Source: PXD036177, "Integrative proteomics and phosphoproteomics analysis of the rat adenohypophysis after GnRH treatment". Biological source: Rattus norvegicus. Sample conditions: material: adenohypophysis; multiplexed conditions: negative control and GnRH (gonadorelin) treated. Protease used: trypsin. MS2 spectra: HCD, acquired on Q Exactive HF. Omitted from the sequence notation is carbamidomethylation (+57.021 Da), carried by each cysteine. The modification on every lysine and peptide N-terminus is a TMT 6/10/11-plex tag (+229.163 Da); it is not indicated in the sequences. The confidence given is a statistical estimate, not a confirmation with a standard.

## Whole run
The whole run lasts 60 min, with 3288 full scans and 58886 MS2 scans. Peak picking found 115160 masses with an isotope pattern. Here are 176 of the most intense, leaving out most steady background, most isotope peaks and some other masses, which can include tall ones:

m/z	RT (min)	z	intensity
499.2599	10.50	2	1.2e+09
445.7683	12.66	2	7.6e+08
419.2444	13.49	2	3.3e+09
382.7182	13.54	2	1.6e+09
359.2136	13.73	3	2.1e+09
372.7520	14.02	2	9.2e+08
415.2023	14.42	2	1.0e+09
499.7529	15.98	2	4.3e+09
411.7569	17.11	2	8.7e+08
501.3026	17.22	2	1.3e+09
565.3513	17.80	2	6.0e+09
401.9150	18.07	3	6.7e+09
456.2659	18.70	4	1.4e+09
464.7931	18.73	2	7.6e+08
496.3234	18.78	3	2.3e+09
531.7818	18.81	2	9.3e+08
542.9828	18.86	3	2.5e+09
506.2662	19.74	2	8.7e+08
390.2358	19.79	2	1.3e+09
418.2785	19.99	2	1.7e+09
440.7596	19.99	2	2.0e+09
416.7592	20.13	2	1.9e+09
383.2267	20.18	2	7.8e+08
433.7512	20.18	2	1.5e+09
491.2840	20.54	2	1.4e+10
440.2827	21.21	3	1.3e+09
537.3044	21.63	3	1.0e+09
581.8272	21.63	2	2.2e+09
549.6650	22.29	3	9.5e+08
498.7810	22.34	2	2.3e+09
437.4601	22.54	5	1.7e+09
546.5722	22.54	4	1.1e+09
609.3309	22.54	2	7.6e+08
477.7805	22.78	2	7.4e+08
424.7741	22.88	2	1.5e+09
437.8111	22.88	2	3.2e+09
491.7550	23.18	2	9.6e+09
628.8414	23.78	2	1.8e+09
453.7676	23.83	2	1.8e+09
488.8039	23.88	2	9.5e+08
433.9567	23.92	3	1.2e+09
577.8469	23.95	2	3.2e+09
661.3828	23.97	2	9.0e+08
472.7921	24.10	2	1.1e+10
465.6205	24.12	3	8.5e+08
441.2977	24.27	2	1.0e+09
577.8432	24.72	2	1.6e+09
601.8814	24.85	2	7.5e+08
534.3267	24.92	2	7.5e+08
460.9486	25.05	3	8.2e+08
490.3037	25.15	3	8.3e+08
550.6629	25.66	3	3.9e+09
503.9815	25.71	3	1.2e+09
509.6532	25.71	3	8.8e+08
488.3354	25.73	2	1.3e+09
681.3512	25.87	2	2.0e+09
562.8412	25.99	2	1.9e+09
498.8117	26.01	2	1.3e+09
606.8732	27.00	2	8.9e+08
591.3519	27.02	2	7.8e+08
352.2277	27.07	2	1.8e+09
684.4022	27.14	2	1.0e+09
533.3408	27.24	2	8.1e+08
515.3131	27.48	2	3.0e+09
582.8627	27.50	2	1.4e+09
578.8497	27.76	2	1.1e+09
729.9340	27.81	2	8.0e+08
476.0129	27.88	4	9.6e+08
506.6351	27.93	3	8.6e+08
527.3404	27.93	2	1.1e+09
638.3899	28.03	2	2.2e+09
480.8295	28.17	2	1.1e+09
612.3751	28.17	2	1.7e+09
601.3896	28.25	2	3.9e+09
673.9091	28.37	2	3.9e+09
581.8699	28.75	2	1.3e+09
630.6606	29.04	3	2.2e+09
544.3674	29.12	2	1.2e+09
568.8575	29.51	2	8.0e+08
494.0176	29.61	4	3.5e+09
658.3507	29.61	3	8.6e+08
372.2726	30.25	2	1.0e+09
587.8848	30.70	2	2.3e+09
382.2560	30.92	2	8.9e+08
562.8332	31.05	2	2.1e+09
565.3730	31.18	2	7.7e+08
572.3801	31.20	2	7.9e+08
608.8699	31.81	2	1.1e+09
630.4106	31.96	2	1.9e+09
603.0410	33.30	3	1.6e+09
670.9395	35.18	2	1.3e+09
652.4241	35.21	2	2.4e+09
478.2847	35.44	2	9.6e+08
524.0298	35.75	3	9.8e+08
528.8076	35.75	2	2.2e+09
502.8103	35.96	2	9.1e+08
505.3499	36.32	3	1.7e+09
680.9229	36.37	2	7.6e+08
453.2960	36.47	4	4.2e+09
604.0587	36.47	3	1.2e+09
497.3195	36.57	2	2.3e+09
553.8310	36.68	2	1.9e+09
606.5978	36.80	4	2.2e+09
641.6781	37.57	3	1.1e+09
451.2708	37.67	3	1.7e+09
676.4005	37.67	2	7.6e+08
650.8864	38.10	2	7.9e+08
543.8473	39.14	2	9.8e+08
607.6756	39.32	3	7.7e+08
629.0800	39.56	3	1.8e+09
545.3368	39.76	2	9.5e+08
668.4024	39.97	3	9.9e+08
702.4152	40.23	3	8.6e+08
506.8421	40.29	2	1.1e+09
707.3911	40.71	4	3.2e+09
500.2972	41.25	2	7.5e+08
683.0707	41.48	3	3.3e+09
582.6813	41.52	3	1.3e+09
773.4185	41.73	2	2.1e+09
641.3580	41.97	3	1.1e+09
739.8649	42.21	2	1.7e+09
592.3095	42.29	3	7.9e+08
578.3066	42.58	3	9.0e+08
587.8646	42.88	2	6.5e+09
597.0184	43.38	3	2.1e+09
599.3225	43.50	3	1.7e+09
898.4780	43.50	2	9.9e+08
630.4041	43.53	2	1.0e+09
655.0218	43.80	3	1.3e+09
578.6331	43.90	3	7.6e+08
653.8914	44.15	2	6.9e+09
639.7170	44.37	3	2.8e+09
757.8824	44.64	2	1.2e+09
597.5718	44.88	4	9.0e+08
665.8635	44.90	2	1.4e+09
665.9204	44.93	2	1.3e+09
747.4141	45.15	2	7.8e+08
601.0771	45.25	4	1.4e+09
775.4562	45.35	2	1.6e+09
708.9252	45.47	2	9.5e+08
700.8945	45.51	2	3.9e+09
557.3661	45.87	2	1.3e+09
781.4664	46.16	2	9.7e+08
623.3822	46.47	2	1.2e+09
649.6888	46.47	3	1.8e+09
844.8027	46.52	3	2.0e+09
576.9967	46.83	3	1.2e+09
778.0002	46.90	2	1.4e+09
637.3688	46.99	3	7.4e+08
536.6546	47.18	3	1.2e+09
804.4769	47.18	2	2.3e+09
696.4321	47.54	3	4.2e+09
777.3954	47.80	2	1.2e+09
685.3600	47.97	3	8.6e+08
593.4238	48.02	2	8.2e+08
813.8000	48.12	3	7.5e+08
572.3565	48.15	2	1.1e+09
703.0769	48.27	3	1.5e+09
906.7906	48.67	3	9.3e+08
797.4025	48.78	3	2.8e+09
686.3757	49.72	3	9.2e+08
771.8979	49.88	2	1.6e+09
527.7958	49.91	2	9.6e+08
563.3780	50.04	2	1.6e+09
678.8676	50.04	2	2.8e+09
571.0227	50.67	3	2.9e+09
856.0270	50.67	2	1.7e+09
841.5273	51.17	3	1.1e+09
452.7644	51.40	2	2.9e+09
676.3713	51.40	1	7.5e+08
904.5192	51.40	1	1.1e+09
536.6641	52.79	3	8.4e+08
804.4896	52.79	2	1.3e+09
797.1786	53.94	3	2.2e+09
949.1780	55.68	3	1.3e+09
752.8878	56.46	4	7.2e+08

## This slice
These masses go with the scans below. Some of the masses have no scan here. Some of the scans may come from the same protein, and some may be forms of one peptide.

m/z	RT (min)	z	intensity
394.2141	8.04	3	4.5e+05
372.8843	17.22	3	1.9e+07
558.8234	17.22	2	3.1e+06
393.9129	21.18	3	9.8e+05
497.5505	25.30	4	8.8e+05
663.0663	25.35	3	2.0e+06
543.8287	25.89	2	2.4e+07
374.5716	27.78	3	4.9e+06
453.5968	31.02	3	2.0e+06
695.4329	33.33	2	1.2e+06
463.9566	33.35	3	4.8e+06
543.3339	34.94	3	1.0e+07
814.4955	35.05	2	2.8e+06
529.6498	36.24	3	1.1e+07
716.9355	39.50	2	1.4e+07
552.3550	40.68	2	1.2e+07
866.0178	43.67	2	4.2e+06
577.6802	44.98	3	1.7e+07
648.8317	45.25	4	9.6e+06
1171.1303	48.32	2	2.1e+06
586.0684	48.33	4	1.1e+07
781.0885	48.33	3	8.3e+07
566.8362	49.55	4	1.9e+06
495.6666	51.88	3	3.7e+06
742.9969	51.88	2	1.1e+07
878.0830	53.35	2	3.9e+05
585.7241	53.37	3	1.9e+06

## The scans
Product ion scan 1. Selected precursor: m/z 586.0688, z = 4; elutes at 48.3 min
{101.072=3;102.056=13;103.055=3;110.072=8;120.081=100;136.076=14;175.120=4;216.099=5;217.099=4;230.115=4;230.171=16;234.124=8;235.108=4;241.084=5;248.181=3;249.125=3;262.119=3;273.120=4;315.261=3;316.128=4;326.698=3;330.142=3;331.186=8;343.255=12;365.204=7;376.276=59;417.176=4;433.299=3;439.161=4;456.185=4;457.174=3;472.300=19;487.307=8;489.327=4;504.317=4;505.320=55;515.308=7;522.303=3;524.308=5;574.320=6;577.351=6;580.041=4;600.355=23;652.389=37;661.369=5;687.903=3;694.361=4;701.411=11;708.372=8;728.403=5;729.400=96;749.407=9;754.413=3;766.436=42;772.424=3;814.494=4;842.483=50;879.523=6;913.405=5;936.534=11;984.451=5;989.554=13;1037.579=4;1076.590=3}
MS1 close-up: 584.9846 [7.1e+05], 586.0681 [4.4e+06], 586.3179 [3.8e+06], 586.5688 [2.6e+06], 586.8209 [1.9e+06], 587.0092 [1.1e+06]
Matched peaks: 376.276 -> y1, 505.320 -> y2, 652.389 -> y3, 326.698 -> y3^2, 766.436 -> y4, 879.523 -> y5, 936.534 -> y6, 1037.579 -> y7, 343.255 -> b1, 472.300 -> b2, 600.355 -> b3, 729.400 -> b4, 842.483 -> b5, 989.554 -> b6, 1076.590 -> b7, 487.307 -> y2-H2O, 749.407 -> y4-NH3, 315.261 -> a1, 814.494 -> a5, 216.099 -> int NT, 217.099 -> int FS-H2O, 234.124 -> int NF-CO, 235.108 -> int FS, 262.119 -> int NF, 273.120 -> int GNT, 316.128 -> int SGGN, 330.142 -> int GGNT, 101.072 -> imm. Q, 102.056 -> imm. E, 120.081 -> imm. F, 230.171 -> whole tag
First choice: LEQELFSGGNTGINFEK, near certain

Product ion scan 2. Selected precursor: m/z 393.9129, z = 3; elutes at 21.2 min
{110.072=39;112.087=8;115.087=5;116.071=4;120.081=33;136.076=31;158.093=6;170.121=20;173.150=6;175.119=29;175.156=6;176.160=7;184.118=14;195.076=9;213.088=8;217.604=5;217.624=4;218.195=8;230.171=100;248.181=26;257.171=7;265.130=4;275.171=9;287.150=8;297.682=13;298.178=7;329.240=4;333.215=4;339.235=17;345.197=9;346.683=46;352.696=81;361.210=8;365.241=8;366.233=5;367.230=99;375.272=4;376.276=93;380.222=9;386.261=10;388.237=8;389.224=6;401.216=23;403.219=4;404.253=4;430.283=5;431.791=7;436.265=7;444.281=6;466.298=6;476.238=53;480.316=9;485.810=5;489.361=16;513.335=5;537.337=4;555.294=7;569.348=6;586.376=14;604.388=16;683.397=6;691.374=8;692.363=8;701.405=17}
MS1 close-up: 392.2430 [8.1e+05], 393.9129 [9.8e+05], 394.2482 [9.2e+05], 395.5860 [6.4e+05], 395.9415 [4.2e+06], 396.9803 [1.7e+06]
Matched peaks: 175.119 -> y1, 367.230 -> b1, 184.118 -> b1^2, 480.316 -> b2, 297.682 -> b3^2, 158.093 -> y1-NH3, 339.235 -> a1, 388.237 -> prec-NH3^3, 110.072 -> imm. H, 112.087 -> imm. R-NH3, 230.171 -> whole tag
First choice: HLNINAIR, toss-up

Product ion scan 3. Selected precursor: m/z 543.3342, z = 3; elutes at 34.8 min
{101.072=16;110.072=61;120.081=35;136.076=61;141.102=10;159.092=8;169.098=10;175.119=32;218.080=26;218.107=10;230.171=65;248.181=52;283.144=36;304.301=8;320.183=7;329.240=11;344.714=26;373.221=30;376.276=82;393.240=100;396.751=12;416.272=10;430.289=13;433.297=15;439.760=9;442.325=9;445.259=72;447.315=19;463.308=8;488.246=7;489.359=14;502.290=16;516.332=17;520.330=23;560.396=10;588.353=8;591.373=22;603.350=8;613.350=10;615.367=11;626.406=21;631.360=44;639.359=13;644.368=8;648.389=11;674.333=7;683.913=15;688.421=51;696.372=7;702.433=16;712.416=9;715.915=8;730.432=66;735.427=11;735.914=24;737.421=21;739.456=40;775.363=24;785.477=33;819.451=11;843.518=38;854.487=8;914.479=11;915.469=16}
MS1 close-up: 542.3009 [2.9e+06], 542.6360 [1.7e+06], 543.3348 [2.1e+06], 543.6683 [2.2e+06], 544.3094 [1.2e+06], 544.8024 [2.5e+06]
Matched peaks: 376.276 -> y1, 433.297 -> y2, 520.330 -> y3, 591.373 -> y4, 688.421 -> y5, 344.714 -> y5^2, 785.477 -> y6, 393.240 -> y6^2, 430.289 -> b2, 631.360 -> b4, 730.432 -> b5, 843.518 -> b6, 416.272 -> y2-NH3, 613.350 -> b4-H2O, 712.416 -> b5-H2O, 516.332 -> a3, 702.433 -> a5, 230.171 -> whole tag
First choice: TVNSVLPPASGK, near certain

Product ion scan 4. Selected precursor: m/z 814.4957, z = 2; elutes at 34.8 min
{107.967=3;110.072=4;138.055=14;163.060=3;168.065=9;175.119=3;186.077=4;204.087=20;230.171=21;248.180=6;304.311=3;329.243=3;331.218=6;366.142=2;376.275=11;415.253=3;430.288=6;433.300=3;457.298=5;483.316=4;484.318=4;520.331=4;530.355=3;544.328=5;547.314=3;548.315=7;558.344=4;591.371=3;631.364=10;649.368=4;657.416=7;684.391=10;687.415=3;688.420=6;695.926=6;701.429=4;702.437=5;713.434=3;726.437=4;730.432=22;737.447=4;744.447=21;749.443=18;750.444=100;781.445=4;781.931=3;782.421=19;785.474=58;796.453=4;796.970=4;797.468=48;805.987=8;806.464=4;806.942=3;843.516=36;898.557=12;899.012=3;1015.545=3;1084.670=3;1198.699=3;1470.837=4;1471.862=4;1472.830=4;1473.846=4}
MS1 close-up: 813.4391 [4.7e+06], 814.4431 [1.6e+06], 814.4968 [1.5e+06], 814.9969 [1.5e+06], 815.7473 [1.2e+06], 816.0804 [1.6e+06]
Same neutral mass as scan 3, in a different charge state and at about the same time. Shared peaks include scan 3's b5, b6, y1, y2, y3, y4, y5 and y6.
Matched peaks: 376.275 -> y1, 433.300 -> y2, 520.331 -> y3, 591.371 -> y4, 688.420 -> y5, 785.474 -> y6, 898.557 -> y7, 1084.670 -> y9, 1198.699 -> y10, 331.218 -> b1, 430.288 -> b2, 544.328 -> b3, 631.364 -> b4, 730.432 -> b5, 843.516 -> b6, 702.437 -> a5, 805.987 -> prec-NH3^2, 230.171 -> whole tag
First choice: TVNSVLPPASGK, near certain

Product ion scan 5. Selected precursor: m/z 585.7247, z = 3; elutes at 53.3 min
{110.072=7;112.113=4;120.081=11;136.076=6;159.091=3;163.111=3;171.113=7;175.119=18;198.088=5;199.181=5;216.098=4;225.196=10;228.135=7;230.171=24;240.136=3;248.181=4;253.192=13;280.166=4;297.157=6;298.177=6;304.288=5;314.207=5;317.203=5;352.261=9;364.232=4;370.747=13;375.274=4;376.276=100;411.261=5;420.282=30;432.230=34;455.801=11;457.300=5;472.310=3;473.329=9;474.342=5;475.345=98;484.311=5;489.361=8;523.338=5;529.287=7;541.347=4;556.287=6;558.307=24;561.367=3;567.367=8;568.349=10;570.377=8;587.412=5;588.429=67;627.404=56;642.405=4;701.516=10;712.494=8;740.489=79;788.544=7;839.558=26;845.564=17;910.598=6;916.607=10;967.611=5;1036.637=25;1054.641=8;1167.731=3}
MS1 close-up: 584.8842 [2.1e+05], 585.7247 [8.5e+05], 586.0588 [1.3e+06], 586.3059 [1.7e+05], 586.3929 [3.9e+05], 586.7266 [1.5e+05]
Matched peaks: 376.276 -> y1, 475.345 -> y2, 588.429 -> y3, 701.516 -> y4, 788.544 -> y5, 845.564 -> y6, 916.607 -> y7, 457.300 -> b3, 570.377 -> b4, 627.404 -> b5, 740.489 -> b6, 839.558 -> b7, 910.598 -> b8, 967.611 -> b9, 1054.641 -> b10, 1167.731 -> b11, 1036.637 -> b10-H2O, 712.494 -> a6, 171.113 -> int LG, 198.088 -> int AGS-H2O, 216.098 -> int AGS, 228.135 -> int GLG, 314.207 -> int SLL, 230.171 -> whole tag
First choice: GLGLGIVAGSLLVK, near certain

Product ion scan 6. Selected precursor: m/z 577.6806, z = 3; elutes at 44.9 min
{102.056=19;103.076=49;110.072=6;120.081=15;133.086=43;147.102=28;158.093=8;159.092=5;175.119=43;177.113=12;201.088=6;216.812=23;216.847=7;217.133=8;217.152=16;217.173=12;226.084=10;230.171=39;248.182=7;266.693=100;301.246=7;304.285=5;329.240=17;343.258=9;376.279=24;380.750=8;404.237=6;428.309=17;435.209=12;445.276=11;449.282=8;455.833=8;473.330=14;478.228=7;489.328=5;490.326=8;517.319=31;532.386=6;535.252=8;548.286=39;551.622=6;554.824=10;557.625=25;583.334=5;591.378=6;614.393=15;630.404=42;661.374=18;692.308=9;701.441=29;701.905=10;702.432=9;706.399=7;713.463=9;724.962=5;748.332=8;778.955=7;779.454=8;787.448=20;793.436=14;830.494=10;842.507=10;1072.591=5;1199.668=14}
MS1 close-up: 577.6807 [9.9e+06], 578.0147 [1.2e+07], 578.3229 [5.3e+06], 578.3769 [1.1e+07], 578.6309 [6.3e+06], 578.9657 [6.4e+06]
Matched peaks: 175.119 -> y1, 532.386 -> y2, 266.693 -> y2^2, 380.750 -> y4^2, 445.276 -> y5^2, 701.905 -> y9^2, 329.240 -> b1, 428.309 -> b2, 614.393 -> b3, 713.463 -> b4, 842.507 -> b5, 1199.668 -> b8, 778.955 -> b9^2, 158.093 -> y1-NH3, 301.246 -> a1, 102.056 -> imm. E, 159.092 -> imm. W, 230.171 -> whole tag, 779.454 -> b9^2 M+1
First choice: VVWVEELDKR, toss-up; or VVWVEEIDKR, toss-up
Another precursor seems to contribute: SSLLAENQILMER [z=3] - 404.237 -> b2, 435.209 -> y3, 517.319 -> b3, 630.404 -> b4, 661.374 -> y5, 701.441 -> b5, 830.494 -> b6, 1072.591 -> b8

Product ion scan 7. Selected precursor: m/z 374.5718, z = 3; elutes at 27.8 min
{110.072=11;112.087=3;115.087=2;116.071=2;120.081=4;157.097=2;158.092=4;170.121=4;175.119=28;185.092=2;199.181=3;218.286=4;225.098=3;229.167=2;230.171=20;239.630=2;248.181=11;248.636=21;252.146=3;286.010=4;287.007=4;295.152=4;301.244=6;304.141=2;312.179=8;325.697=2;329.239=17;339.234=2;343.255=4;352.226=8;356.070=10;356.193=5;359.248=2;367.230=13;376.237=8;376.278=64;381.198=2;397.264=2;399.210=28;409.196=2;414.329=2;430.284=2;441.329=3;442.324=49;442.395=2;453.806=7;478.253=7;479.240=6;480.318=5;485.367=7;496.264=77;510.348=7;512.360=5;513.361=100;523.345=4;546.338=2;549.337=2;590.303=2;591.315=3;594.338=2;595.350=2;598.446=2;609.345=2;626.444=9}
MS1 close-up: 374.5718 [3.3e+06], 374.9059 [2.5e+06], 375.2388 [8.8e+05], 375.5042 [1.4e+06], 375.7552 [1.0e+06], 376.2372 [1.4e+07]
Matched peaks: 175.119 -> y1, 312.179 -> y2, 399.210 -> y3, 496.264 -> y4, 248.636 -> y4^2, 609.345 -> y5, 329.239 -> b1, 442.324 -> b2, 513.361 -> b3, 626.444 -> b4, 158.092 -> y1-NH3, 295.152 -> y2-NH3, 381.198 -> y3-H2O, 478.253 -> y4-H2O, 479.240 -> y4-NH3, 239.630 -> y4-H2O^2, 301.244 -> a1, 414.329 -> a2, 485.367 -> a3, 598.446 -> a4, 157.097 -> int PS-CO, 185.092 -> int PS, 225.098 -> int SH, 110.072 -> imm. H, 112.087 -> imm. R-NH3, 230.171 -> whole tag
First choice: VLALPSHR, near certain

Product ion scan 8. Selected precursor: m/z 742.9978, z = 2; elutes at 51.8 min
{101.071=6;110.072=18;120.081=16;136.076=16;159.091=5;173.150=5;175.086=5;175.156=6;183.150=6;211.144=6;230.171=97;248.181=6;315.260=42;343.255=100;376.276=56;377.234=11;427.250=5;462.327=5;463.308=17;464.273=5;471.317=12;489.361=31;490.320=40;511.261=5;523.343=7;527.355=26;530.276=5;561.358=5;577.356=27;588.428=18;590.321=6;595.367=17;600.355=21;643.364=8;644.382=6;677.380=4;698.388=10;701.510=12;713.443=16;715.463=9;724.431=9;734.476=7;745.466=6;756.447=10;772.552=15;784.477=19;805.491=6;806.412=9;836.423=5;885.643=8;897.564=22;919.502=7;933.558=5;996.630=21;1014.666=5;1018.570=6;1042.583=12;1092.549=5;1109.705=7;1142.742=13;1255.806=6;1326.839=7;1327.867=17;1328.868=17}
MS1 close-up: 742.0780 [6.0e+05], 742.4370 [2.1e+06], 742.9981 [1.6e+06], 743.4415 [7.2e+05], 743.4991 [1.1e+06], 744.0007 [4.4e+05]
Matched peaks: 376.276 -> y1, 489.361 -> y2, 588.428 -> y3, 701.510 -> y4, 772.552 -> y5, 885.643 -> y6, 1014.666 -> y7, 1142.742 -> y8, 343.255 -> b1, 471.317 -> b2, 600.355 -> b3, 713.443 -> b4, 784.477 -> b5, 897.564 -> b6, 996.630 -> b7, 1109.705 -> b8, 315.260 -> a1, 734.476 -> prec-NH3^2, 101.071 -> imm. Q, 230.171 -> whole tag
First choice: LQELALVLK, near certain

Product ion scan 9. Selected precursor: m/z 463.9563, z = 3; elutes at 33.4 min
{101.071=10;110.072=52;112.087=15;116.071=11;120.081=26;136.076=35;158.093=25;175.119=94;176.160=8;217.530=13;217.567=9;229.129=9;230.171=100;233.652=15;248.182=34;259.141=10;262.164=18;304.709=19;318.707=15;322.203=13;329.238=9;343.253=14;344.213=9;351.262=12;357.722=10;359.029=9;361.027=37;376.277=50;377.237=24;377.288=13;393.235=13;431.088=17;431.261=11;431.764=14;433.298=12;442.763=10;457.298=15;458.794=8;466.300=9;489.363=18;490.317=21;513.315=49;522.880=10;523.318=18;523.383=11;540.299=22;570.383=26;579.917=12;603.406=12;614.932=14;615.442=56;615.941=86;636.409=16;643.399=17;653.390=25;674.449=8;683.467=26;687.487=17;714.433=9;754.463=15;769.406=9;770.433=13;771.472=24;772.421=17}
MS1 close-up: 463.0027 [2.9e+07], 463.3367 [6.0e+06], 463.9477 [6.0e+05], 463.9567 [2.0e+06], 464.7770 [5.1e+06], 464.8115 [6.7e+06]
Matched peaks: 175.119 -> y1, 513.315 -> y4, 754.463 -> y6, 329.238 -> b1, 466.300 -> b2, 233.652 -> b2^2, 523.318 -> b3, 262.164 -> b3^2, 636.409 -> b4, 318.707 -> b4^2, 158.093 -> y1-NH3, 101.071 -> imm. Q, 110.072 -> imm. H, 112.087 -> imm. R-NH3, 230.171 -> whole tag
First choice: VHGLLQPLQR, near certain

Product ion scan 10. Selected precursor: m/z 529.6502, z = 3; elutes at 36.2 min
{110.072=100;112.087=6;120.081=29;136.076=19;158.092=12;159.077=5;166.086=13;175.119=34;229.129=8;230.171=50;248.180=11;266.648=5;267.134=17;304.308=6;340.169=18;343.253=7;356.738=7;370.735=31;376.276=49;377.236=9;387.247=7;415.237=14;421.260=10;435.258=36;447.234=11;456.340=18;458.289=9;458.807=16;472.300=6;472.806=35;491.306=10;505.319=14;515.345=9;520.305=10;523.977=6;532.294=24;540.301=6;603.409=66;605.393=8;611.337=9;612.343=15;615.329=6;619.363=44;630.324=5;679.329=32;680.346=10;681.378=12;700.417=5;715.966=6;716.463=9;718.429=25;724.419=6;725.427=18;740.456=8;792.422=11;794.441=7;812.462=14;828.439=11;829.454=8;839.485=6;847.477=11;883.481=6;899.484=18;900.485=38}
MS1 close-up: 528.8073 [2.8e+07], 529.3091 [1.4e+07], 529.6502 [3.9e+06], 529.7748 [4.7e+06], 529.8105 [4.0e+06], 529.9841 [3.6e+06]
Matched peaks: 376.276 -> y1, 505.319 -> y2, 619.363 -> y3, 718.429 -> y4, 847.477 -> y5, 343.253 -> b1, 456.340 -> b2, 603.409 -> b3, 740.456 -> b4, 370.735 -> b4^2, 435.258 -> b5^2, 700.417 -> y4-H2O, 829.454 -> y5-H2O, 415.237 -> y5-H2O^2, 523.977 -> prec-NH3^3, 110.072 -> imm. H, 120.081 -> imm. F, 230.171 -> whole tag
First choice: ILFHEVNEK, near certain

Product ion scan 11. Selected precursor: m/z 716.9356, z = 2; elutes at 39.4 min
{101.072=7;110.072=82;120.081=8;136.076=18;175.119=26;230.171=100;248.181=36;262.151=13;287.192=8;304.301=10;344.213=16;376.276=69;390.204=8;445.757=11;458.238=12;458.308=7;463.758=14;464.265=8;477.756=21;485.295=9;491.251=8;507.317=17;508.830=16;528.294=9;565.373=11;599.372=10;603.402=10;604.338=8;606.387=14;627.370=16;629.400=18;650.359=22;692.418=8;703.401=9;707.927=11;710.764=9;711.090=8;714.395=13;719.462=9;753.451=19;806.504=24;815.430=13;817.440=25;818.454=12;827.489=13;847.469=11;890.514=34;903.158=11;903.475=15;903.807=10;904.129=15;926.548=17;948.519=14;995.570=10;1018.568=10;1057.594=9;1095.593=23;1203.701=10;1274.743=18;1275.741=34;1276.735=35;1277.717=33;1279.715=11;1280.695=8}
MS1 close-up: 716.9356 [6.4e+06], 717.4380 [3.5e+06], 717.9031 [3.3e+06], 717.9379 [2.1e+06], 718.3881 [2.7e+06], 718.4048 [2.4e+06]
Matched peaks: 376.276 -> y1, 507.317 -> y2, 606.387 -> y3, 719.462 -> y4, 806.504 -> y5, 287.192 -> b1, 344.213 -> b2, 528.294 -> b4, 627.370 -> b5, 714.395 -> b6, 827.489 -> b7, 926.548 -> b8, 1057.594 -> b9, 599.372 -> a5, 707.927 -> prec-H2O^2, 230.171 -> whole tag
First choice: GGPSVSIVMK, near certain
Another precursor seems to contribute: GM(+15.99)GLVNHVFTEDNLK [z=3] - 491.251 -> b3, 603.402 -> y3, 604.338 -> b4, 703.401 -> b5, 817.440 -> b6, 847.469 -> y5, 948.519 -> y6, 1095.593 -> y7

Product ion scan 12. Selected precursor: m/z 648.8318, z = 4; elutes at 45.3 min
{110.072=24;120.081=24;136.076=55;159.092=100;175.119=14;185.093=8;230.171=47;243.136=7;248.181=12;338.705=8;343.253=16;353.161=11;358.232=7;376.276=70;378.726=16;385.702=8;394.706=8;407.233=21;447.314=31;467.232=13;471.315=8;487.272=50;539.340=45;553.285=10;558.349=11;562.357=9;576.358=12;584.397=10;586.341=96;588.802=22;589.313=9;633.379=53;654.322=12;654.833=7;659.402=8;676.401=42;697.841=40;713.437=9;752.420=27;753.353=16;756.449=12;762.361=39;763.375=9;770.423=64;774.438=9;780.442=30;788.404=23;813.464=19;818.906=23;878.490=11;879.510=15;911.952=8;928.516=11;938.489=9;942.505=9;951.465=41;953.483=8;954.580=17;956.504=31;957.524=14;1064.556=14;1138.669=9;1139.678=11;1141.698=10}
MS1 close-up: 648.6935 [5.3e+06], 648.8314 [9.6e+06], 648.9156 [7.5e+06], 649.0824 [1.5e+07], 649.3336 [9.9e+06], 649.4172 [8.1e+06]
Matched peaks: 376.276 -> y1, 539.340 -> y2, 676.401 -> y3, 338.705 -> y3^2, 813.464 -> y4, 407.233 -> y4^2, 942.505 -> y5, 553.285 -> y6^2, 588.802 -> y7^2, 654.322 -> y8^2, 697.841 -> y9^2, 762.361 -> y10^2, 818.906 -> y11^2, 911.952 -> y12^2, 358.232 -> b1, 487.272 -> b2, 586.341 -> b3, 770.423 -> b5, 956.504 -> b6, 753.353 -> y10-H2O^2, 752.420 -> b5-H2O, 938.489 -> b6-H2O, 558.349 -> a3, 928.516 -> a6, 185.093 -> int PS, 243.136 -> int LE, 110.072 -> imm. H, 136.076 -> imm. Y, 159.092 -> imm. W, 230.171 -> whole tag
First choice: QEVPSWLESMAYEHHYK, near certain

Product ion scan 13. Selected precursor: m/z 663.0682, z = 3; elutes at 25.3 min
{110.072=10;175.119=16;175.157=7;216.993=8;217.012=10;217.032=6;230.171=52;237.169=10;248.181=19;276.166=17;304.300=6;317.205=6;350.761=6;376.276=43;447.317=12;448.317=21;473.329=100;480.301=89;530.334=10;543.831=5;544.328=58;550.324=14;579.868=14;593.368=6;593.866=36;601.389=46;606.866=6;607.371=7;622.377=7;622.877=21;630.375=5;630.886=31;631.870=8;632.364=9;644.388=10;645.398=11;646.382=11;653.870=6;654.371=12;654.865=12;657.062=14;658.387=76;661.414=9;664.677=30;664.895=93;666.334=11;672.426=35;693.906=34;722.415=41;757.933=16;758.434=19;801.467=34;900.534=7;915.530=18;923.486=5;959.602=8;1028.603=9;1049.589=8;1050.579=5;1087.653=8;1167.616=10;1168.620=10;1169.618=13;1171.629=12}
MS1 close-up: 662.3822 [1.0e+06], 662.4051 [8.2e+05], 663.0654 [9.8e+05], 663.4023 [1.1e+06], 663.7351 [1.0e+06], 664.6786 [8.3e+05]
Matched peaks: 376.276 -> y1, 473.329 -> y2, 237.169 -> y2^2, 601.389 -> y4, 672.426 -> y5, 801.467 -> y6, 900.534 -> y7, 1028.603 -> y8, 350.761 -> b2^2, 959.602 -> b5, 480.301 -> b5^2, 1087.653 -> b6, 544.328 -> b6^2, 593.866 -> b7^2, 658.387 -> b8^2, 693.906 -> b9^2, 722.415 -> b10^2, 757.933 -> b11^2, 657.062 -> prec-H2O^3, 230.171 -> whole tag, 758.434 -> b11^2 M+1
First choice: KLSGDQVEAGAPK, near certain

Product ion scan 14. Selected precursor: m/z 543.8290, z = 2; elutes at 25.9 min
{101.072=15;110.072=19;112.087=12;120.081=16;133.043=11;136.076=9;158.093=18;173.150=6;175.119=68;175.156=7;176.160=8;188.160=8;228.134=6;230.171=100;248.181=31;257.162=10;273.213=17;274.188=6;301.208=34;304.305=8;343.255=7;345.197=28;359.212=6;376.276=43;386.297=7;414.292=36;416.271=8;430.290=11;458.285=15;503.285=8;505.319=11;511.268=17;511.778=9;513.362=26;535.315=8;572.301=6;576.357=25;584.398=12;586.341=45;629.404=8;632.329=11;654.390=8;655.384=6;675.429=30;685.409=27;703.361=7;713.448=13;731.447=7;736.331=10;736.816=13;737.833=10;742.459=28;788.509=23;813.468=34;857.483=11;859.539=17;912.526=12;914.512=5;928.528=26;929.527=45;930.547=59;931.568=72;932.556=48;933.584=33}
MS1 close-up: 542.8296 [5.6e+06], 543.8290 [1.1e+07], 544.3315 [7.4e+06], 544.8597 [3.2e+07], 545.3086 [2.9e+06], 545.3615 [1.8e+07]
Matched peaks: 175.119 -> y1, 274.188 -> y2, 742.459 -> y6, 345.197 -> b1, 458.285 -> b2, 586.341 -> b3, 685.409 -> b4, 813.468 -> b5, 158.093 -> y1-NH3, 257.162 -> y2-NH3, 430.290 -> a2, 535.315 -> prec-NH3^2, 101.072 -> imm. Q, 112.087 -> imm. R-NH3, 230.171 -> whole tag
First choice: DLQVQVR, near certain

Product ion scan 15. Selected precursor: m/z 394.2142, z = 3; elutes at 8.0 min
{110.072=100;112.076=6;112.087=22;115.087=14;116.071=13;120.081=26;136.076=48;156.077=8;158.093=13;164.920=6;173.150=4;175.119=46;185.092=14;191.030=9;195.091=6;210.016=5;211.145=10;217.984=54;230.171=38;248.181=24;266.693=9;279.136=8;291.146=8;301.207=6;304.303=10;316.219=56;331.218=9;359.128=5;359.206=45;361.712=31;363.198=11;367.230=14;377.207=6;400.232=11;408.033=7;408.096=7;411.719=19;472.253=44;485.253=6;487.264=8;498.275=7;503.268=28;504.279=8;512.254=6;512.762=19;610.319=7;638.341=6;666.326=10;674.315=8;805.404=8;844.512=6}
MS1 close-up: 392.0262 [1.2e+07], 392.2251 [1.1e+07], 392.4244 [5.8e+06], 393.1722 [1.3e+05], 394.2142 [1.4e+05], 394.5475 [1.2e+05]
Matched peaks: 175.119 -> y1, 359.206 -> b1, 503.268 -> b3, 666.326 -> b4, 411.719 -> b5^2, 158.093 -> y1-NH3, 498.275 -> y4-NH3, 485.253 -> b3-H2O, 805.404 -> b5-NH3, 331.218 -> a1, 112.087 -> imm. R-NH3, 136.076 -> imm. Y, 230.171 -> whole tag
First choice: ESGYRPSR, likely

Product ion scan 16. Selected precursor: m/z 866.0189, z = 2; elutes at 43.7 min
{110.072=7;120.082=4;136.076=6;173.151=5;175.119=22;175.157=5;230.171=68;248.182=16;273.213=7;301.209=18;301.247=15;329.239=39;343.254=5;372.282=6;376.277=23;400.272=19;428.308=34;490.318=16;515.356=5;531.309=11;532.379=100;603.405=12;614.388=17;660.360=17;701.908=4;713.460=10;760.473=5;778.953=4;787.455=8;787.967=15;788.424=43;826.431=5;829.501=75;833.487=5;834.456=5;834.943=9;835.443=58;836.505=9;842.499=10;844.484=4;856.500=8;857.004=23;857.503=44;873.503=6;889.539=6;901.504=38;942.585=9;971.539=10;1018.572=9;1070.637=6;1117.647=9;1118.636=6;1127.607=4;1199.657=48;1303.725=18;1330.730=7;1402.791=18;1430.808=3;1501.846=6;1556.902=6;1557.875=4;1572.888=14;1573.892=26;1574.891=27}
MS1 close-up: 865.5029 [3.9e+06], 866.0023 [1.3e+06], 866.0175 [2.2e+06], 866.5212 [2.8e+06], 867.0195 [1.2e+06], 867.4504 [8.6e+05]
Matched peaks: 175.119 -> y1, 532.379 -> y2, 889.539 -> y5, 1018.572 -> y6, 1117.647 -> y7, 1303.725 -> y8, 1402.791 -> y9, 701.908 -> y9^2, 329.239 -> b1, 428.308 -> b2, 614.388 -> b3, 713.460 -> b4, 842.499 -> b5, 971.539 -> b6, 1199.657 -> b8, 1556.902 -> b9, 778.953 -> b9^2, 515.356 -> y2-NH3, 301.247 -> a1, 857.004 -> prec-H2O^2, 857.503 -> prec-NH3^2, 230.171 -> whole tag
First choice: VVWVEELDKR, toss-up; or VVWVEEIDKR, toss-up

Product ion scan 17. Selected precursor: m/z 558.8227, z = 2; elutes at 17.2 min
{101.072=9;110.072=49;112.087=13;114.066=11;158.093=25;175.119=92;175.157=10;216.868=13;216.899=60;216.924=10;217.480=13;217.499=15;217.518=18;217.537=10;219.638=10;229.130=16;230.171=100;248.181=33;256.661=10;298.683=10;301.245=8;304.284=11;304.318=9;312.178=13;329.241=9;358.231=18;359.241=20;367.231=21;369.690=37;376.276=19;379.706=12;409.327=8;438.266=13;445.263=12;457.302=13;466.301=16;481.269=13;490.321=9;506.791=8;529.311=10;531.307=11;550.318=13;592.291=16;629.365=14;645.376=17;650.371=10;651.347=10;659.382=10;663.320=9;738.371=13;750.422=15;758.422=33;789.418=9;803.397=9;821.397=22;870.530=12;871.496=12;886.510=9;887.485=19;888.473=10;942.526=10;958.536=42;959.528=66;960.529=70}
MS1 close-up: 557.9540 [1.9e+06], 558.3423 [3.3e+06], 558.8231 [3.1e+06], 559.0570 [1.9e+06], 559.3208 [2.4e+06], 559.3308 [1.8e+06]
Matched peaks: 175.119 -> y1, 359.241 -> y3, 651.347 -> y5, 750.422 -> y6, 367.231 -> b1, 466.301 -> b2, 629.365 -> b3, 379.706 -> b4^2, 871.496 -> b5, 942.526 -> b6, 158.093 -> y1-NH3, 229.130 -> y2-NH3, 550.318 -> prec-NH3^2, 110.072 -> imm. H, 112.087 -> imm. R-NH3, 230.171 -> whole tag
First choice: HVYEIAR, near certain

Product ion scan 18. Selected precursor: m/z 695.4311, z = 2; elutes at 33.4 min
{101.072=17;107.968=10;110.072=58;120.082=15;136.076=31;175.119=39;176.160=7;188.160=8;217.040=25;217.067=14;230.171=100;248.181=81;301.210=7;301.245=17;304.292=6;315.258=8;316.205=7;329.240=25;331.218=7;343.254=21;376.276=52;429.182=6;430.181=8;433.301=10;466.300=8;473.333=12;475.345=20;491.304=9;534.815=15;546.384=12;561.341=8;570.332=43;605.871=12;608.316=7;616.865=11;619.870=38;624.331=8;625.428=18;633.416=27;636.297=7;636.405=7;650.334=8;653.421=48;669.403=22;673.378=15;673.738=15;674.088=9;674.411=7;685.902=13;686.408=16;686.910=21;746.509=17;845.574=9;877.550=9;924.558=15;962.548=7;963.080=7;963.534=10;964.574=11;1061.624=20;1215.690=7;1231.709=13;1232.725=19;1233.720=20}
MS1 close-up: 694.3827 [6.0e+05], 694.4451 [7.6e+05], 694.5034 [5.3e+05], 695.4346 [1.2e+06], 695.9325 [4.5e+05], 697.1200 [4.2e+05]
Same neutral mass as scan 9, in a different charge state and at about the same time. The peaks in common include scan 9's b1, b2, b4 and y1.
Matched peaks: 175.119 -> y1, 924.558 -> y8, 1061.624 -> y9, 329.240 -> b1, 466.300 -> b2, 636.405 -> b4, 877.550 -> b6, 301.245 -> a1, 101.072 -> imm. Q, 110.072 -> imm. H, 230.171 -> whole tag
First choice: VHGLLQPLQR, near certain

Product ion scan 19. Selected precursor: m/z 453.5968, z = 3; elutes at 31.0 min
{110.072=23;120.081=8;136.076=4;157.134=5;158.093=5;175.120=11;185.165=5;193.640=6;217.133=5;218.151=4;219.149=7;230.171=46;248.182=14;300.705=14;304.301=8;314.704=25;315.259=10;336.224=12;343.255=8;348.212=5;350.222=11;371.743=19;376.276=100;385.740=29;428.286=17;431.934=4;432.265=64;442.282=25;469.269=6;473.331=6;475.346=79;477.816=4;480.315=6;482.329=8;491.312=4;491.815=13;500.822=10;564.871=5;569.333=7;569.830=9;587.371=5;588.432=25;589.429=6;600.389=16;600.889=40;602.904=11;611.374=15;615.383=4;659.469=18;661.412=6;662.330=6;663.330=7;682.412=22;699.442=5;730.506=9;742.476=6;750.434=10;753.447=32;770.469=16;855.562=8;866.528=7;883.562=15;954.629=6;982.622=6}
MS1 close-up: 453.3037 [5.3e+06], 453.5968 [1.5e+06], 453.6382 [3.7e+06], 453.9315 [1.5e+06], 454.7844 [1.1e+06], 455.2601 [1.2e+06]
Matched peaks: 175.120 -> y1, 193.640 -> b1^2, 314.704 -> b3^2, 699.442 -> b4, 350.222 -> b4^2, 770.469 -> b5, 385.740 -> b5^2, 158.093 -> y1-NH3, 482.329 -> b2-NH3, 611.374 -> b3-NH3, 682.412 -> b4-NH3, 753.447 -> b5-NH3, 742.476 -> a5, 230.171 -> whole tag
First choice: RLEAAEERR, very likely

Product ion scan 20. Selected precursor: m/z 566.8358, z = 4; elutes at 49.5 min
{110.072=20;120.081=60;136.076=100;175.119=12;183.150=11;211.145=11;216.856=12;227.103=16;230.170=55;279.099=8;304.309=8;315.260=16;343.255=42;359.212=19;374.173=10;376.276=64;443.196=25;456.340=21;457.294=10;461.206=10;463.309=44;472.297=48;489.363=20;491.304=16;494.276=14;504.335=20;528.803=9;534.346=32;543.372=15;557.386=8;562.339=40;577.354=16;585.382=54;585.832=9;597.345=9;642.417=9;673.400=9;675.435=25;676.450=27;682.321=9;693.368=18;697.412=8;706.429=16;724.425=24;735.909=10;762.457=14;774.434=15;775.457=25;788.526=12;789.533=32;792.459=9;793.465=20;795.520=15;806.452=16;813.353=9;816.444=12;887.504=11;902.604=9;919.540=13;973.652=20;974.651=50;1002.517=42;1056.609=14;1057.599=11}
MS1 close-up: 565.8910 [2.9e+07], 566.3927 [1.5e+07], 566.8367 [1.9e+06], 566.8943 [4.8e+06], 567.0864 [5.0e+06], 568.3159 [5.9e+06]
Matched peaks: 175.119 -> y1, 494.276 -> y4, 693.368 -> y6, 806.452 -> y7, 919.540 -> y8, 1056.609 -> y9, 528.803 -> y9^2, 359.212 -> b1, 472.297 -> b2, 585.382 -> b3, 795.520 -> b5, 673.400 -> b9^2, 697.412 -> b16^3, 557.386 -> a3, 562.339 -> prec-H2O^4, 110.072 -> imm. H, 136.076 -> imm. Y, 230.170 -> whole tag
First choice: ELLPLIYHHLLQAGYVR, near certain

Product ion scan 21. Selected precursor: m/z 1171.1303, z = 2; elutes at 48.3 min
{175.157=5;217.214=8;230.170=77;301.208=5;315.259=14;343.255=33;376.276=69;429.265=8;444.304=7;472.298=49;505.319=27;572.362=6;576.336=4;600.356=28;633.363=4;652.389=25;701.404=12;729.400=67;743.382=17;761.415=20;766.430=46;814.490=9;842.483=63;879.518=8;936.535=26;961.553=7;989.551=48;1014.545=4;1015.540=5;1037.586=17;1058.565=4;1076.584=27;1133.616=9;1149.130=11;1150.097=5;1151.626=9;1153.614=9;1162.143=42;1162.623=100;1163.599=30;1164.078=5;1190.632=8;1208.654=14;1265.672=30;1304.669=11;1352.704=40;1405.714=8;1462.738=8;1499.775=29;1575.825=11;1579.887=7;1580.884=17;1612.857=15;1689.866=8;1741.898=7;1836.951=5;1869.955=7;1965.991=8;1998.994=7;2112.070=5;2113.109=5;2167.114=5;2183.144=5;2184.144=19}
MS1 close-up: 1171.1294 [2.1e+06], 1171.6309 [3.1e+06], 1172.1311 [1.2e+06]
Same neutral mass as scan 1, in a different charge state and at about the same time. Recurring here: that scan's b7, y1, y2, y3, y4, y5, y6 and y7.
Matched peaks: 376.276 -> y1, 505.319 -> y2, 652.389 -> y3, 766.430 -> y4, 879.518 -> y5, 936.535 -> y6, 1037.586 -> y7, 1151.626 -> y8, 1208.654 -> y9, 1265.672 -> y10, 1352.704 -> y11, 1499.775 -> y12, 1612.857 -> y13, 1741.898 -> y14, 1869.955 -> y15, 1998.994 -> y16, 343.255 -> b1, 472.298 -> b2, 600.356 -> b3, 729.400 -> b4, 842.483 -> b5, 989.551 -> b6, 1076.584 -> b7, 1133.616 -> b8, 1190.632 -> b9, 1304.669 -> b10, 1405.714 -> b11, 1462.738 -> b12, 1575.825 -> b13, 1689.866 -> b14, 1836.951 -> b15, 1965.991 -> b16, 1058.565 -> b7-H2O, 315.259 -> a1, 444.304 -> a2, 572.362 -> a3, 701.404 -> a4, 814.490 -> a5, 961.553 -> a6, 1162.623 -> prec-NH3^2, 230.170 -> whole tag
First choice: LEQELFSGGNTGINFEK, near certain

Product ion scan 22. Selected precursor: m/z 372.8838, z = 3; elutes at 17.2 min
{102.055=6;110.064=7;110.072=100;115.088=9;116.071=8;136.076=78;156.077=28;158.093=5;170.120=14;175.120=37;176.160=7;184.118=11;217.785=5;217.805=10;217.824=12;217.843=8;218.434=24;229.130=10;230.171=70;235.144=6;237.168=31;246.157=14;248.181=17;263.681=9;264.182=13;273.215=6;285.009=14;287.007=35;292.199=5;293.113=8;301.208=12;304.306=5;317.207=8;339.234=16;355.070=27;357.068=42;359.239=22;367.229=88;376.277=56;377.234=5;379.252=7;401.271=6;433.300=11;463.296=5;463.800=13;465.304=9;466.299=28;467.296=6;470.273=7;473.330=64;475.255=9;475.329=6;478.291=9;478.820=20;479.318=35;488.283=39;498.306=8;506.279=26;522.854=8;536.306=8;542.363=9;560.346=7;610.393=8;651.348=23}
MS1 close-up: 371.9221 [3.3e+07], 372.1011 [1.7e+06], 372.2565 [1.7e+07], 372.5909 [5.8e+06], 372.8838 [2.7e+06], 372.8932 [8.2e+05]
The same neutral mass as scan 17, in a different charge state and at about the same time. Recurring here: that scan's b1, b2, y1, y3 and y5.
Matched peaks: 175.120 -> y1, 246.157 -> y2, 359.239 -> y3, 488.283 -> y4, 651.348 -> y5, 217.785 -> y5^3, 367.229 -> b1, 184.118 -> b1^2, 466.299 -> b2, 158.093 -> y1-NH3, 229.130 -> y2-NH3, 470.273 -> y4-H2O, 339.234 -> a1, 102.055 -> imm. E, 110.072 -> imm. H, 136.076 -> imm. Y, 230.171 -> whole tag
First choice: HVYEIAR, near certain

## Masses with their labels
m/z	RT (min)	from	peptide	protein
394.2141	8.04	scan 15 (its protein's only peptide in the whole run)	ESGYRPSR (uncertain)	Sulf1, if the peptide is right (rests on one peptide)
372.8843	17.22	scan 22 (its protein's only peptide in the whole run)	HVYEIAR	Mrpl11 (rests on one peptide)
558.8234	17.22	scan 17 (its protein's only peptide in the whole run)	HVYEIAR	Mrpl11 (rests on one peptide)
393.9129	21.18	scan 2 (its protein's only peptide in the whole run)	HLNINAIR (only a guess)	Lingo1, if the peptide is right (rests on one peptide)
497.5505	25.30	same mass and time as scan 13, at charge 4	KLSGDQVEAGAPK	Treacher Collins Franceschetti syndrome 1, homolog (Predicted), isoform CRA_a (A6IXE0)
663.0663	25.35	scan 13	KLSGDQVEAGAPK	Treacher Collins Franceschetti syndrome 1, homolog (Predicted), isoform CRA_a (A6IXE0)
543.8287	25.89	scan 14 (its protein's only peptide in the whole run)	DLQVQVR	Gpr108 (rests on one peptide)
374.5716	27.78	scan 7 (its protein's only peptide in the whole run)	VLALPSHR	Rbm28 (rests on one peptide)
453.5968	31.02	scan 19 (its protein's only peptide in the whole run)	RLEAAEERR	Stmn3 (rests on one peptide)
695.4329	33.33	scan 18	VHGLLQPLQR	Mlkl
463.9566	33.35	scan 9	VHGLLQPLQR	Mlkl
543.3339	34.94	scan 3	TVNSVLPPASGK	Treacher Collins Franceschetti syndrome 1, homolog (Predicted), isoform CRA_a (A6IXE0)
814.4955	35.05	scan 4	TVNSVLPPASGK	Treacher Collins Franceschetti syndrome 1, homolog (Predicted), isoform CRA_a (A6IXE0)
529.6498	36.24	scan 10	ILFHEVNEK	Mlkl
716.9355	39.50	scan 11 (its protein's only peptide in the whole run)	GGPSVSIVMK	Tapbpl (rests on one peptide)
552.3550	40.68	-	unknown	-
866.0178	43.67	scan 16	VVWVEELDKR (I or L uncertain)	Ddx3y
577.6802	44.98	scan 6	VVWVEELDKR (I or L uncertain)	Ddx3y
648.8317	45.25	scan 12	QEVPSWLESMAYEHHYK	Ddx3y
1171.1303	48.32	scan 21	LEQELFSGGNTGINFEK	Ddx3y
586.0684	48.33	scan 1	LEQELFSGGNTGINFEK	Ddx3y
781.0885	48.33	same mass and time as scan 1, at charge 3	LEQELFSGGNTGINFEK	Ddx3y
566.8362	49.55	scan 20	ELLPLIYHHLLQAGYVR	Treacher Collins Franceschetti syndrome 1, homolog (Predicted), isoform CRA_a (A6IXE0)
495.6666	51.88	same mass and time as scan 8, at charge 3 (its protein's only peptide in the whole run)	LQELALVLK	Tmem120a (rests on one peptide)
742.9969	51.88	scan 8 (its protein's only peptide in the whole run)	LQELALVLK	Tmem120a (rests on one peptide)
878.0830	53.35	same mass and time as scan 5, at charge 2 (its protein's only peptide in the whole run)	GLGLGIVAGSLLVK	Mpdu1 (rests on one peptide)
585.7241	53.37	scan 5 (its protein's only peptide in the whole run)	GLGLGIVAGSLLVK	Mpdu1 (rests on one peptide)

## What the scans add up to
- Scans 1, 6, 12, 16 and 21: 3 peptides of RNA helicase (Ddx3y, A0A8I6A7A4). These scans cover residues 139-155, 412-421 and 581-597 of its 674 residues.
- Scans 3, 4, 13 and 20: 3 peptides of Treacher Collins Franceschetti syndrome 1, homolog (Predicted), isoform CRA_a (Tcof1_predicted, A6IXE0). These scans cover residues 9-25, 132-143 and 1226-1238 of its 1395 residues.
- Scans 9, 10 and 18: 2 peptides of Mixed lineage kinase domain-like protein (Mlkl, A6IZ87). These scans cover residues 35-44 and 95-103 of its 464 residues.